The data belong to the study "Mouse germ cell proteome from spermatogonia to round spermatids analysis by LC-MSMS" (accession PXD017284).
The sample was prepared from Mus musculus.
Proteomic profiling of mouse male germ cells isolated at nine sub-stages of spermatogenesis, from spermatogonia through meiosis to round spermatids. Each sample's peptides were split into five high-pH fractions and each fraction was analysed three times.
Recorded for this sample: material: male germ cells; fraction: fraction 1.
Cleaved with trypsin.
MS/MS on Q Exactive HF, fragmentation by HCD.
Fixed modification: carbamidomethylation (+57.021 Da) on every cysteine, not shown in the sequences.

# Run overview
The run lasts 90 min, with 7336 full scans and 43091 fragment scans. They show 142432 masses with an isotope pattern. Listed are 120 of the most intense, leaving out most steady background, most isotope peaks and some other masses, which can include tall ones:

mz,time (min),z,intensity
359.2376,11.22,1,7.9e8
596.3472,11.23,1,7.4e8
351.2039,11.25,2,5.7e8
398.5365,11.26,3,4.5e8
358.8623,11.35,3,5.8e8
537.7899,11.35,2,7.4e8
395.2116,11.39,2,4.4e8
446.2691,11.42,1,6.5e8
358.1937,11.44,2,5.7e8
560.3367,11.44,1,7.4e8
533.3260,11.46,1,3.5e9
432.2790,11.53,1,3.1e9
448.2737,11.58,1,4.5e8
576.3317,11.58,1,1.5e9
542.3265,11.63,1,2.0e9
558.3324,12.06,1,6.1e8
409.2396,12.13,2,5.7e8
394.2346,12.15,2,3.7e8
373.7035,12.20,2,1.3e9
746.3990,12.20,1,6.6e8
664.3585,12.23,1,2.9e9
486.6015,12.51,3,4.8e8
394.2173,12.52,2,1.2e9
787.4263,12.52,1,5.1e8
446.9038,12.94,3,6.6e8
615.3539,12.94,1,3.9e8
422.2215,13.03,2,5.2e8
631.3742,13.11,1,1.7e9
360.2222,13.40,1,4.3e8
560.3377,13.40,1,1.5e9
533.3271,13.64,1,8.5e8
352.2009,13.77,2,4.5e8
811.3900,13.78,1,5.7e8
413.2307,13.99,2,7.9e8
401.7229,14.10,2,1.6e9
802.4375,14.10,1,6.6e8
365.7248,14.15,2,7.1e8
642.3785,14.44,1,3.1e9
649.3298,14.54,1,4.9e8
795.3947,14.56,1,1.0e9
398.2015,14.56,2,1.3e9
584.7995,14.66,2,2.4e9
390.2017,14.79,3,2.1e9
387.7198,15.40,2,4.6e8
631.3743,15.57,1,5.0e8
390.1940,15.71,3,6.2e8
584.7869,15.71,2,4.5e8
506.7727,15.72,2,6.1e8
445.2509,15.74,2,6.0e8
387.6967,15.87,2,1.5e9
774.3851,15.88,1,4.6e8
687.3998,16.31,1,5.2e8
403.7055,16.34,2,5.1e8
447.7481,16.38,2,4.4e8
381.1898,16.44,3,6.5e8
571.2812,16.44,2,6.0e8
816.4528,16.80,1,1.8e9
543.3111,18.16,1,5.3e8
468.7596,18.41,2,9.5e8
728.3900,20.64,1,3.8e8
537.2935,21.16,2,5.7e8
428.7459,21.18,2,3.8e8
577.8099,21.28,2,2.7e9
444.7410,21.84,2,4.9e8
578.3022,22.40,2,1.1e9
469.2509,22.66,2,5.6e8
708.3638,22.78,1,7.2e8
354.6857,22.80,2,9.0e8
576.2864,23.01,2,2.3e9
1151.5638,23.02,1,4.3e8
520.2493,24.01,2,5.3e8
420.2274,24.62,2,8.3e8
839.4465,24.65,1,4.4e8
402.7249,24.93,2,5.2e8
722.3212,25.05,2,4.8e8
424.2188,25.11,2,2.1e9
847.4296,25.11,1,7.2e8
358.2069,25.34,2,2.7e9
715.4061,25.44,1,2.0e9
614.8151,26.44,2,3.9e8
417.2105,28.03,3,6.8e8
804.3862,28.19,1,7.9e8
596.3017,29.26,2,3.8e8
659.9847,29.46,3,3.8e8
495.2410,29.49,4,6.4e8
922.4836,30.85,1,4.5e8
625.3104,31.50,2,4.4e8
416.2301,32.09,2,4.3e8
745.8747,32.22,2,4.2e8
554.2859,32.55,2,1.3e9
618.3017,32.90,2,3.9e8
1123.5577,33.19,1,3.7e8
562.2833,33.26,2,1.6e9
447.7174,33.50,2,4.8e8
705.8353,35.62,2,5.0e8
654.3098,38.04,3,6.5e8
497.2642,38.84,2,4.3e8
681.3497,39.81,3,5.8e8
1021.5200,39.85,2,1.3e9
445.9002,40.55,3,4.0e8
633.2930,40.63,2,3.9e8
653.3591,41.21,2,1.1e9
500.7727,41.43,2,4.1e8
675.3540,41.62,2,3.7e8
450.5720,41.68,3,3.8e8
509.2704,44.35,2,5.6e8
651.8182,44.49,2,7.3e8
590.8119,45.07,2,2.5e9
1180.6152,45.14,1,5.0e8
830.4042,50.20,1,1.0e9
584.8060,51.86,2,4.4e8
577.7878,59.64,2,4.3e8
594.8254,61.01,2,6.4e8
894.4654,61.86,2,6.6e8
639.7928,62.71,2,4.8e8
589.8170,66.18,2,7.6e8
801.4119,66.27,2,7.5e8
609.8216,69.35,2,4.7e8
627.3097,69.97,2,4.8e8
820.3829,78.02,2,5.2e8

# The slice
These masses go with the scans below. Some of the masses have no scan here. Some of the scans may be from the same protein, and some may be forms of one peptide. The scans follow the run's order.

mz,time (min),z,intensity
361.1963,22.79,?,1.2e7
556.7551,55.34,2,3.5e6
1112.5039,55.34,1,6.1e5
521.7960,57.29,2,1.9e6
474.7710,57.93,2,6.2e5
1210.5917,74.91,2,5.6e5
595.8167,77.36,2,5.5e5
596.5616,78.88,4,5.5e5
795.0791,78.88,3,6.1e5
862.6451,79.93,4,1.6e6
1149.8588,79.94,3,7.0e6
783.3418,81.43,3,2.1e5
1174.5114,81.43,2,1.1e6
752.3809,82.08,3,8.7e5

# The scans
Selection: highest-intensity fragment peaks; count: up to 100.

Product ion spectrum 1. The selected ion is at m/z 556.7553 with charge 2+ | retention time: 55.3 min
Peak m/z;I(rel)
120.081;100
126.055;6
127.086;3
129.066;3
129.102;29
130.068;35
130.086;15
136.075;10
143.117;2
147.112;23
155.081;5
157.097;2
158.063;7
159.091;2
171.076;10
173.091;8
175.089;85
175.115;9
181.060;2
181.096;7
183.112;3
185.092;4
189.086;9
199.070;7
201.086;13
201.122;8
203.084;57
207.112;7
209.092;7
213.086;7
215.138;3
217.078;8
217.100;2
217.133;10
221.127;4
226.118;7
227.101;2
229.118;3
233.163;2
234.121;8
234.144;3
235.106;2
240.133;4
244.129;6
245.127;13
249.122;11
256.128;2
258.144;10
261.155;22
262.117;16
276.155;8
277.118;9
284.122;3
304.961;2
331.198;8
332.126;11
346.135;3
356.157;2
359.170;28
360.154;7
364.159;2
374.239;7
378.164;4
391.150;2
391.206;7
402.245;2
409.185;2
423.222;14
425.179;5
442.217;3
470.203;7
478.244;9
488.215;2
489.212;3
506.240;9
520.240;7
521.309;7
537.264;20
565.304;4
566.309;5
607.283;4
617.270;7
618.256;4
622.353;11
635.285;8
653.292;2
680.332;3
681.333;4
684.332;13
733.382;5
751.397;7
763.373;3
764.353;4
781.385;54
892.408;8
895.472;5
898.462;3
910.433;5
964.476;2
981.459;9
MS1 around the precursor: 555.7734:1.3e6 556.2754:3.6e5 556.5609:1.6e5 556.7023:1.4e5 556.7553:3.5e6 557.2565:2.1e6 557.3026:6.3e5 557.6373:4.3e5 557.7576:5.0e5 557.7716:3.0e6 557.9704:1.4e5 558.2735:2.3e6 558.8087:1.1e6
Peaks accounted for: 120.081 [immonium F], 129.102 [y1-H2O], 130.086 [y1-NH3], 147.112 [y1], 173.091 [int AE-CO], 175.089 [a2], 201.086 [int AE], 203.084 [b2], 209.092 [int EP-H2O], 217.133 [int PF-CO], 227.101 [int EP], 234.121 [int FN-CO], 245.127 [int PF], 249.122 [int FE-CO], 258.144 [y2-H2O], 262.117 [int FN], 276.155 [y2], 277.118 [int FE], 332.126 [b3], 359.170 [int PFN], 409.185 [int FNF], 423.222 [y3], 488.215 [int EPFN], 506.240 [int PFNF], 520.240 [y4-NH3], 537.264 [y4], 684.332 [y5], 763.373 [y6-H2O], 764.353 [y6-NH3], 781.385 [y6], 910.433 [y7], 981.459 [y8]
Peptide candidates: {"MAEPFNFEK": "99%"}

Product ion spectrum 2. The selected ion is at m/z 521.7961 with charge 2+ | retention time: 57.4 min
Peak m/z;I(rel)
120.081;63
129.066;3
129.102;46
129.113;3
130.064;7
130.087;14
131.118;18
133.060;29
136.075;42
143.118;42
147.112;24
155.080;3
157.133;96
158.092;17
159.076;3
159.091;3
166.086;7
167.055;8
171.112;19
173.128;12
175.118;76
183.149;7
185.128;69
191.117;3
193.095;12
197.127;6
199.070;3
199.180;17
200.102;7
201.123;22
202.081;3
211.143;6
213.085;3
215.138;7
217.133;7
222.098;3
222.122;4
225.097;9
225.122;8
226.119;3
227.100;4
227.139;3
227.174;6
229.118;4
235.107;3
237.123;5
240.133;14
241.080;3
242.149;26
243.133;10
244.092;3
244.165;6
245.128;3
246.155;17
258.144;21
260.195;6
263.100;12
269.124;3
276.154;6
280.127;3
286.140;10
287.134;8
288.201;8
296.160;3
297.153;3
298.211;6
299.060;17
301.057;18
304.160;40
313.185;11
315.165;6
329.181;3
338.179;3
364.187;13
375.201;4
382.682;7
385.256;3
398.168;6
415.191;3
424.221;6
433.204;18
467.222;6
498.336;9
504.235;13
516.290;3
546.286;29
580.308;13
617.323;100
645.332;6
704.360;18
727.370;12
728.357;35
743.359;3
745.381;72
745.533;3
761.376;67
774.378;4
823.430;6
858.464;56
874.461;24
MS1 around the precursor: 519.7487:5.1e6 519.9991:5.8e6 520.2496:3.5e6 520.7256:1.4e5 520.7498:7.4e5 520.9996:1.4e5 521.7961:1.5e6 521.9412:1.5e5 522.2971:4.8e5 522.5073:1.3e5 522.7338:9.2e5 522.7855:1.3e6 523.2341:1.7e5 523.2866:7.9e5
Peaks accounted for: 129.113 [immonium R], 157.133 [a2], 158.092 [y1-NH3], 175.118 [y1], 185.128 [b2], 199.180 [int LL-CO], 200.102 [int QA], 215.138 [int LE-CO], 225.122 [int LE-H2O], 227.174 [int LL], 242.149 [int LQ], 243.133 [int LE], 287.134 [y2-NH3], 298.211 [b3], 304.160 [y2], 313.185 [int LQA], 364.187 [y6-H2O 2+], 415.191 [y3-H2O], 433.204 [y3], 546.286 [y4], 617.323 [y5], 727.370 [y6-H2O], 728.357 [y6-NH3], 745.381 [y6], 858.464 [y7]
Peptide candidates: {"ALLQALEER": "99%"}
Apparently also in the isolation window: SHLELPLEENLNR, charge 3, m/z 521.94; its peaks: 225.097 [b2], 338.179 [b3], 467.222 [b4], 516.290 [y4], 580.308 [b5], 645.332 [y5]

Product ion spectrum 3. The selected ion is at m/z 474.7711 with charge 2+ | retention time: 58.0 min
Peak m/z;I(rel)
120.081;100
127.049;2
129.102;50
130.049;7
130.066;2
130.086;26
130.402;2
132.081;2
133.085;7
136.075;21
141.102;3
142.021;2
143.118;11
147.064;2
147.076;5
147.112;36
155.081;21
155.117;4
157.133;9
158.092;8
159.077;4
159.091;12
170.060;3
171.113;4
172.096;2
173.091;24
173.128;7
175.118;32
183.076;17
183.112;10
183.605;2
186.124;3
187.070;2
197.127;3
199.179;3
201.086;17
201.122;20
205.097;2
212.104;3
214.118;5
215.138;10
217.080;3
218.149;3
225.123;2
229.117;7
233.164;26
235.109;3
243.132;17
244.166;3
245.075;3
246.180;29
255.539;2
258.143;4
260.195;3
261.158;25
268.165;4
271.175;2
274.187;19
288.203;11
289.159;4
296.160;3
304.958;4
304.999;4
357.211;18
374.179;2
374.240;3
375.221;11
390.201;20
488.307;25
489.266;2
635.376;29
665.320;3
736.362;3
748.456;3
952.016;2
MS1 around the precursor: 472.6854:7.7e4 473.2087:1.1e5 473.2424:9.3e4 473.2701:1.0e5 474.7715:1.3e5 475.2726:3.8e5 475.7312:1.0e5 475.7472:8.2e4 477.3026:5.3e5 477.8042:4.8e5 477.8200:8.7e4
Peaks accounted for: 120.081 [immonium F], 129.102 [y1-H2O], 130.086 [y1-NH3], 147.112 [y1], 173.091 [a2], 183.076 [b2-H2O], 201.086 [b2], 201.122 [int EV-CO], 215.138 [int LE-CO], 225.123 [int LE-H2O], 229.117 [int EV], 233.164 [int IF-CO], 243.132 [int LE], 246.180 [y2], 261.158 [int IF], 296.160 [b3-H2O], 357.211 [y3-H2O], 374.240 [int IFL], 375.221 [y3], 390.201 [int FLE], 488.307 [y4], 489.266 [int FLEV], 635.376 [y5], 748.456 [y6]
Peptide candidates: {"EAIFLEVK": "99%"}

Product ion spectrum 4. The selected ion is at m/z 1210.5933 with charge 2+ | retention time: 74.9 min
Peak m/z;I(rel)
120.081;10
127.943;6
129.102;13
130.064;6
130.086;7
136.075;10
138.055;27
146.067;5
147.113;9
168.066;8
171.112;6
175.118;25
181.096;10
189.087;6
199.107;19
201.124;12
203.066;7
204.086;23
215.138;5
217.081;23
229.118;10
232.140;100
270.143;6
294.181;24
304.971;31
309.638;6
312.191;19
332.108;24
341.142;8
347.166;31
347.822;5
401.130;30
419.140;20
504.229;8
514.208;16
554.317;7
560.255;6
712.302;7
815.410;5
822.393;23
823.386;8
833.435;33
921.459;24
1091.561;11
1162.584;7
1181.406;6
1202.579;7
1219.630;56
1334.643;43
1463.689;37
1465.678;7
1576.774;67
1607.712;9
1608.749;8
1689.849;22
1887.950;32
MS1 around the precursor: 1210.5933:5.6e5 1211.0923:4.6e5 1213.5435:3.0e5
Peaks accounted for: -
Peptide candidates: unidentified

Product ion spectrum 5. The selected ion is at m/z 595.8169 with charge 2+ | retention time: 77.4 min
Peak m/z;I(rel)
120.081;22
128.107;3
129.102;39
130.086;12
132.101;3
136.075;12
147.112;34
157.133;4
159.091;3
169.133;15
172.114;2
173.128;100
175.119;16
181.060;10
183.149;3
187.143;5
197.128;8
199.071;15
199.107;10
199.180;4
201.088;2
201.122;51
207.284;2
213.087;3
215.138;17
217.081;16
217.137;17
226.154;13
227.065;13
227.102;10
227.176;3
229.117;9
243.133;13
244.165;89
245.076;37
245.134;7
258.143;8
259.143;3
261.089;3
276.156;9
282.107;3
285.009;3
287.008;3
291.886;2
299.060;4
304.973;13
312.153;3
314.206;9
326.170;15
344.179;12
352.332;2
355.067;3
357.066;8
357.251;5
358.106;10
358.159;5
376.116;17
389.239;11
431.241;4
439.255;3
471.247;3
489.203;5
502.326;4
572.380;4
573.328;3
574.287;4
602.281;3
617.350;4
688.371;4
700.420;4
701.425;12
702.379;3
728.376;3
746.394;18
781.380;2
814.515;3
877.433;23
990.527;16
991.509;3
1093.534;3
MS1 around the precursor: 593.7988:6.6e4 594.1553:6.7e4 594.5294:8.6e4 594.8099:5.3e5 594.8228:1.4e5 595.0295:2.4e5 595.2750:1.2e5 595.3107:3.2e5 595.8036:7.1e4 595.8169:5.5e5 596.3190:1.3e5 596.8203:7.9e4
Peaks accounted for: 129.102 [y1-H2O], 130.086 [y1-NH3], 147.112 [y1], 173.128 [a2], 201.122 [b2], 258.143 [y2-H2O], 276.156 [y2], 314.206 [b3], 358.159 [int EDL], 389.239 [y3], 471.247 [int EDLL], 502.326 [y4], 574.287 [b5], 617.350 [y5], 728.376 [y6-H2O], 746.394 [y6], 877.433 [y7], 990.527 [y8]
Peptide candidates: {"SLLMEDLLEK": "99%"}
Apparently also in the isolation window: EDMLETLIPK, charge 2, m/z 594.81; its peaks: 244.165 [y2], 245.076 [b2], 357.251 [y3], 376.116 [b3], 489.203 [b4], 700.420 [y6]

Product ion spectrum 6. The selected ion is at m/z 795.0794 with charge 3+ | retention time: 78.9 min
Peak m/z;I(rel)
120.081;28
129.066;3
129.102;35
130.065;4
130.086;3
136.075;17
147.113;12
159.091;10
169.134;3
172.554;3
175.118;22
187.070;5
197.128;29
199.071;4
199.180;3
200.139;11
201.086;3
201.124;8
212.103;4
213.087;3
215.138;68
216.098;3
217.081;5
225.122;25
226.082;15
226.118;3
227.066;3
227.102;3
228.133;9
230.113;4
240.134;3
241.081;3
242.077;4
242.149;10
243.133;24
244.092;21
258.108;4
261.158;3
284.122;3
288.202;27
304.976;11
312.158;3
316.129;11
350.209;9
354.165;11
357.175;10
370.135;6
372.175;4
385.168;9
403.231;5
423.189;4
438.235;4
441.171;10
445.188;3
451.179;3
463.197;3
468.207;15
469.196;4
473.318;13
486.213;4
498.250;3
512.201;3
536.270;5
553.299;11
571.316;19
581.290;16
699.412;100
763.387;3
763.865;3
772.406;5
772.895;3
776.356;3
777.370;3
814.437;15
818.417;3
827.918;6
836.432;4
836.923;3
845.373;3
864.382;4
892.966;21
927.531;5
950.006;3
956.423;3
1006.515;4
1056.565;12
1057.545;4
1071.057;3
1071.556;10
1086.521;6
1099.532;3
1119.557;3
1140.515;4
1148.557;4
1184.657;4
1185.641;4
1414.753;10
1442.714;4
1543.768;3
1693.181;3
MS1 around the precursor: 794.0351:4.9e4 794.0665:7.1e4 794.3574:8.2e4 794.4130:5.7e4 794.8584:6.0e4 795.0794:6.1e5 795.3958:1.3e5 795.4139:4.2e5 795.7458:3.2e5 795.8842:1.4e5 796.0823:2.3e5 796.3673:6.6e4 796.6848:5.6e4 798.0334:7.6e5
Peaks accounted for: 129.102 [y1-H2O], 130.086 [y1-NH3], 147.113 [y1], 187.070 [int EG], 200.139 [y3-NH3 2+], 213.087 [int DP], 215.138 [a2], 216.098 [int EN-CO], 225.122 [b2-H2O], 226.082 [int EN-H2O], 227.102 [int PE], 228.133 [int NI], 230.113 [int QE-CO], 242.149 [int IQ], 243.133 [b2], 244.092 [int EN], 258.108 [int QE], 284.122 [int PEG], 350.209 [y6 2+], 354.165 [b3-H2O], 357.175 [int LEN], 372.175 [b3], 468.207 [b4-H2O], 469.196 [b4-NH3], 473.318 [y4], 486.213 [b4], 581.290 [b5-H2O], 699.412 [y6], 763.387 [y13-H2O 2+], 772.406 [y13 2+], 814.437 [y7], 827.918 [y14-NH3 2+], 836.432 [y14 2+], 892.966 [y15 2+], 927.531 [y8], 1056.565 [y9], 1071.057 [y18 2+], 1184.657 [y10], 1414.753 [y12], 1543.768 [y13]
Peptide candidates: {"ELENIIQETEKELDPEGLRK": "99%"}

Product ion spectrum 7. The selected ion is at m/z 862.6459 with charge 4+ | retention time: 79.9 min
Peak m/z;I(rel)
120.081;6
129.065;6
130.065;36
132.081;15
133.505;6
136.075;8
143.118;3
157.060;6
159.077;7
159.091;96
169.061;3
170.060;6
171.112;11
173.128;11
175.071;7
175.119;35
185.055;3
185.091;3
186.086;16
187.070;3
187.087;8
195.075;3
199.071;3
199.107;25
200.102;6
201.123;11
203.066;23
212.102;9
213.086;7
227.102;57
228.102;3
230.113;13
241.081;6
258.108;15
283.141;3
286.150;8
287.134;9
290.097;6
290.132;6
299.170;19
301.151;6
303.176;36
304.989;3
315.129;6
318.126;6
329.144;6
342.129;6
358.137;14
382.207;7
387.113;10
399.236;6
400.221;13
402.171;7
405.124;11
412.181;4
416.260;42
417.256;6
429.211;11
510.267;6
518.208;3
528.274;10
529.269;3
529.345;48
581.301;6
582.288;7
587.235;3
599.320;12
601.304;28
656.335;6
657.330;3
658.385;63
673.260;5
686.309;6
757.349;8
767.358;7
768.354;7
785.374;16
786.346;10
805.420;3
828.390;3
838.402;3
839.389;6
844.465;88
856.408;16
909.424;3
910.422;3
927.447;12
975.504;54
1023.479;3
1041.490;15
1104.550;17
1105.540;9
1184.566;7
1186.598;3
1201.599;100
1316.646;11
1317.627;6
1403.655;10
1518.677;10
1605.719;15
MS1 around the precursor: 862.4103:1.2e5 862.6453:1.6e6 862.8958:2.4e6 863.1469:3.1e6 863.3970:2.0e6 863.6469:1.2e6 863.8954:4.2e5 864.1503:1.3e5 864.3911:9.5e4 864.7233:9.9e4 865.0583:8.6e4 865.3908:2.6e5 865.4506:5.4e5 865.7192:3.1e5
Peaks accounted for: 129.065 [int AG], 143.118 [a2], 159.077 [int TG], 159.091 [immonium W], 169.061 [int GE-H2O], 171.112 [b2], 173.128 [int SL-CO], 175.071 [int SD-CO], 175.119 [y1], 185.055 [int SD-H2O], 185.091 [int DP-CO], 186.086 [int GQ], 187.070 [int GE], 199.107 [int PE-CO], 200.102 [int AQ], 201.123 [int SL], 203.066 [int SD], 212.102 [int QT-H2O], 213.086 [int DP], 227.102 [int PE], 230.113 [int QT], 258.108 [int QE], 283.141 [int AQT-H2O], 286.150 [y2-NH3], 287.134 [int TGQ], 290.097 [int SDS], 290.132 [int MW-CO], 299.170 [b3], 301.151 [int AQT], 303.176 [y2], 315.129 [int GQE], 318.126 [int MW], 329.144 [int AGEA], 342.129 [int DPE], 382.207 [b4-H2O], 399.236 [y3-NH3], 400.221 [b4], 405.124 [int SDSD], 416.260 [y3], 429.211 [int WEL], 510.267 [b5-H2O], 528.274 [b5], 529.345 [y4], 581.301 [b6-H2O], 582.288 [b6-NH3], 599.320 [b6], 601.304 [y9 2+], 656.335 [b7], 658.385 [y5], 673.260 [int PEMWE], 767.358 [b8-H2O], 768.354 [b8-NH3], 785.374 [b8], 786.346 [int PEMWEL], 838.402 [b9-H2O], 839.389 [b9-NH3], 844.465 [y6], 856.408 [b9], 910.422 [b10-NH3], 927.447 [b10], 975.504 [y7], 1023.479 [b12-H2O], 1041.490 [b12], 1104.550 [y8], 1184.566 [y9-NH3], 1201.599 [y9], 1403.655 [y11], 1518.677 [y12], 1605.719 [y13]
Peptide candidates: {"VAQTQAGEAAGGWTGQESLSDSDPEMWELLQR": "99%"}

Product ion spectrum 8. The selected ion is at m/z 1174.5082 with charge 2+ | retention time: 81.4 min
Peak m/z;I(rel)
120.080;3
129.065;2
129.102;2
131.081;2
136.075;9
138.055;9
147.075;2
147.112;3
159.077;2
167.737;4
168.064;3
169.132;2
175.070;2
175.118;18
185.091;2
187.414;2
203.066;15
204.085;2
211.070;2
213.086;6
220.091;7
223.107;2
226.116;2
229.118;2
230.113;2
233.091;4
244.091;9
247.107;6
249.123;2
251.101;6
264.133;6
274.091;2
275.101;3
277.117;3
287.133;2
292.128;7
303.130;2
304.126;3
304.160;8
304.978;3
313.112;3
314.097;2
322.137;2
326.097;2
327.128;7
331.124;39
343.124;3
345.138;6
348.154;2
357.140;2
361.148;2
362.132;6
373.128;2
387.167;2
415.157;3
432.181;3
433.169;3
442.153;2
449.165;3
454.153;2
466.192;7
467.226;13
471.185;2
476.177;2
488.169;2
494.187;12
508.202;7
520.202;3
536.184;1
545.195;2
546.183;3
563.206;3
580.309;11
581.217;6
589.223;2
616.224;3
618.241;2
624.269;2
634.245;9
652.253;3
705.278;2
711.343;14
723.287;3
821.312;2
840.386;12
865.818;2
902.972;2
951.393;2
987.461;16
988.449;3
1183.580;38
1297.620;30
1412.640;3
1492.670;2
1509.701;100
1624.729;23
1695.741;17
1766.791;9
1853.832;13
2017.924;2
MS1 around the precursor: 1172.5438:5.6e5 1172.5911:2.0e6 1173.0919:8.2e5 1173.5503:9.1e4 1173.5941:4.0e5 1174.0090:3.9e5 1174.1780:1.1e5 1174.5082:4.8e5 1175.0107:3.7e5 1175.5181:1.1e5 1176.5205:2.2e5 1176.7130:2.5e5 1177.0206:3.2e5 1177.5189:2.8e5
Peaks accounted for: 120.080 [immonium F], 131.081 [int SA-CO], 136.075 [immonium Y], 159.077 [int SA], 175.070 [a2], 175.118 [y1], 185.091 [int DP-CO], 203.066 [b2], 213.086 [int DP], 223.107 [int YS-CO], 230.113 [int SAA], 233.091 [int YS-H2O], 244.091 [int DQ], 249.123 [int FE-CO], 251.101 [int YS], 264.133 [int QY-CO], 277.117 [int FE], 287.133 [y2-NH3], 292.128 [int QY], 303.130 [a3], 304.126 [int YSA-H2O], 304.160 [y2], 313.112 [b3-H2O], 314.097 [b3-NH3], 322.137 [int YSA], 327.128 [int PDN], 331.124 [b3], 345.138 [int SAAD], 442.153 [int DPDN], 466.192 [a4], 467.226 [y3], 476.177 [b4-H2O], 494.187 [b4], 563.206 [b5-H2O], 580.309 [y4], 581.217 [b5], 634.245 [b6-H2O], 652.253 [b6], 705.278 [b7-H2O], 711.343 [y5], 723.287 [b7], 840.386 [y6], 987.461 [y7], 1183.580 [y9], 1297.620 [y10], 1412.640 [y11], 1492.670 [y12-NH3], 1509.701 [y12], 1624.729 [y13], 1695.741 [y14], 1766.791 [y15], 1853.832 [y16]
Peptide candidates: {"SDQYSAADPDNPVFEMLYER isolated at M+1": "99%"}

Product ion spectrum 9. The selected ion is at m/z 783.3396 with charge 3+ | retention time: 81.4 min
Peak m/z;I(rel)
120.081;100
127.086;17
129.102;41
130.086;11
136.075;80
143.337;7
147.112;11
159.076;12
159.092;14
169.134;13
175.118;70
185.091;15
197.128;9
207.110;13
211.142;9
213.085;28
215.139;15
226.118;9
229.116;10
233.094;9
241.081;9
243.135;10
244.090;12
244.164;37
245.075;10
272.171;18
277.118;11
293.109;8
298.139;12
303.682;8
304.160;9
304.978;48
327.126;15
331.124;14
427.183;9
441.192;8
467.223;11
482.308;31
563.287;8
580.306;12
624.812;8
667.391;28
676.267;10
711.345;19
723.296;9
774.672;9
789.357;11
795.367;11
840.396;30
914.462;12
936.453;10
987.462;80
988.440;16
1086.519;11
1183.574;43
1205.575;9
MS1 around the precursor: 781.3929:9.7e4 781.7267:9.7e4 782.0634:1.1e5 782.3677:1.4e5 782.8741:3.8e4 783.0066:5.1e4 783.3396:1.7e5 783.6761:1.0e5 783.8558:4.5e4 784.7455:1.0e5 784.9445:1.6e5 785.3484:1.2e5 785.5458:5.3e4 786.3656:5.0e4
Peaks accounted for: 120.081 [immonium F], 136.075 [immonium Y], 159.076 [int SA], 169.134 [int PV-CO], 175.118 [y1], 185.091 [int DP-CO], 197.128 [int PV], 213.085 [int DP], 244.090 [int DQ], 277.118 [int FE], 293.109 [int YE], 304.160 [y2], 327.126 [int PDN], 331.124 [b3], 467.223 [y3], 580.306 [y4], 711.345 [y5], 723.296 [b7], 840.396 [y6], 987.462 [y7], 1086.519 [y8], 1183.574 [y9]
Peptide candidates: {"SDQYSAADPDNPVFEMLYER isolated at M+1": "95%"}

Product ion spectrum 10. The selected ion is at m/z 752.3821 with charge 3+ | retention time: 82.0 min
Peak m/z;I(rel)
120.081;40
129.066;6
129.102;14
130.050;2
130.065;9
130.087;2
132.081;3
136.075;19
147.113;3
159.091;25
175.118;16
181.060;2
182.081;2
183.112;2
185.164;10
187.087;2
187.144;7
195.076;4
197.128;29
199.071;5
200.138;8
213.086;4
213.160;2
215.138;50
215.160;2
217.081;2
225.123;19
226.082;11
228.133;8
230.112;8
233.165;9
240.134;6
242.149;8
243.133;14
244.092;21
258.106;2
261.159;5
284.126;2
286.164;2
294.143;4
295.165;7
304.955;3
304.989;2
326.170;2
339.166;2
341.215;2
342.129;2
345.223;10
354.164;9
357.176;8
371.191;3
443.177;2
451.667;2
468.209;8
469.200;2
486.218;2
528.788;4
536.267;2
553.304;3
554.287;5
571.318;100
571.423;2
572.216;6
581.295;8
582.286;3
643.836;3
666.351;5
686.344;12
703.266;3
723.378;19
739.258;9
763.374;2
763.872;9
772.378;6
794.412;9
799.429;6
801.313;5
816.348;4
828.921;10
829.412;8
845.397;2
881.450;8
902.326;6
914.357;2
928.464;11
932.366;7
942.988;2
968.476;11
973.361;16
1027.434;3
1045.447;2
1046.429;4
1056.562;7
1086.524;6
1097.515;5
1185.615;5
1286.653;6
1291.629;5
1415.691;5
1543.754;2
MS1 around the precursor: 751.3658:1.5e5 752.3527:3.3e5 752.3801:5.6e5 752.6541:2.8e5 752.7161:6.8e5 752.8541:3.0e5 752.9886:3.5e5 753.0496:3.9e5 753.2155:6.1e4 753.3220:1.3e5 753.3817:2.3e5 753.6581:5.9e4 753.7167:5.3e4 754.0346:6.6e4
Relative to scan 6, this peptide measures about 128.09 Da lighter. Shared peaks include that scan's b2 and b4. Moved by the same mass, divided by the ion's charge: scan 6's y4 to 345.223 (y3 here), y6 to 571.318 (y5 here), y6 2+ to 286.164 (y5 2+ here), y7 to 686.344 (y6 here), y8 to 799.429 (y7 here).
Peaks accounted for: 175.118 [y1], 200.138 [int NI-CO], 213.086 [int DP], 215.138 [a2], 225.123 [b2-H2O], 226.082 [int EN-H2O], 228.133 [int NI], 230.112 [int QE-CO], 242.149 [int IQ], 243.133 [b2], 244.092 [int EN], 258.106 [int QE], 284.126 [int PEG], 286.164 [y5 2+], 326.170 [int LDP], 339.166 [int LEN-H2O], 341.215 [int NII], 342.129 [int DPE], 345.223 [y3], 354.164 [b3-H2O], 357.176 [int LEN], 371.191 [int IQE], 468.209 [b4-H2O], 486.218 [b4], 528.788 [y9 2+], 553.304 [y5-H2O], 554.287 [y5-NH3], 571.318 [y5], 581.295 [b5-H2O], 643.836 [y11 2+], 686.344 [y6], 763.374 [y13-H2O 2+], 763.872 [y13-NH3 2+], 772.378 [y13 2+], 799.429 [y7], 828.921 [y14 2+], 928.464 [y8], 1056.562 [y9], 1185.615 [y10], 1286.653 [y11], 1415.691 [y12], 1543.754 [y13]
Peptide candidates: {"ELENIIQETEKELDPEGLR": "99%"}

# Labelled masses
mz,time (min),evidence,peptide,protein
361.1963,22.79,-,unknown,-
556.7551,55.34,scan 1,MAEPFNFEK,Tdrd1
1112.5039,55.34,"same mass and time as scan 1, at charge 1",MAEPFNFEK,Tdrd1
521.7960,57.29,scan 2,ALLQALEER,Vps13d
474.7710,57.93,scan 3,EAIFLEVK,Vps13d
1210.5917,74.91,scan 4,unknown,-
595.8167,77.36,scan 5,SLLMEDLLEK,Vps13d
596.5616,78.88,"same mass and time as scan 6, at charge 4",ELENIIQETEKELDPEGLRK,Os9
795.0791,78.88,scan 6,ELENIIQETEKELDPEGLRK,Os9
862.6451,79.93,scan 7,VAQTQAGEAAGGWTGQESLSDSDPEMWELLQR,Shmt2
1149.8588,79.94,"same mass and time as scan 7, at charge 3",VAQTQAGEAAGGWTGQESLSDSDPEMWELLQR,Shmt2
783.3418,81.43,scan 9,SDQYSAADPDNPVFEMLYER isolated at M+1,Vps13d
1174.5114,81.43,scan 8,SDQYSAADPDNPVFEMLYER isolated at M+1,Vps13d
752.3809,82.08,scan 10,ELENIIQETEKELDPEGLR,Os9

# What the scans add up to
- Scans 2, 3, 5, 8 and 9: 4 peptides of Vacuolar protein sorting 13D (Vps13d, B1ART2). These scans cover residues 112-120, 597-616, 1671-1680 and 4298-4305 of its 4390 residues.
- Scans 6 and 10: 2 peptides of Protein OS-9 (Os9, Q8K2C7). These scans cover residues 468-487 of its 672 residues.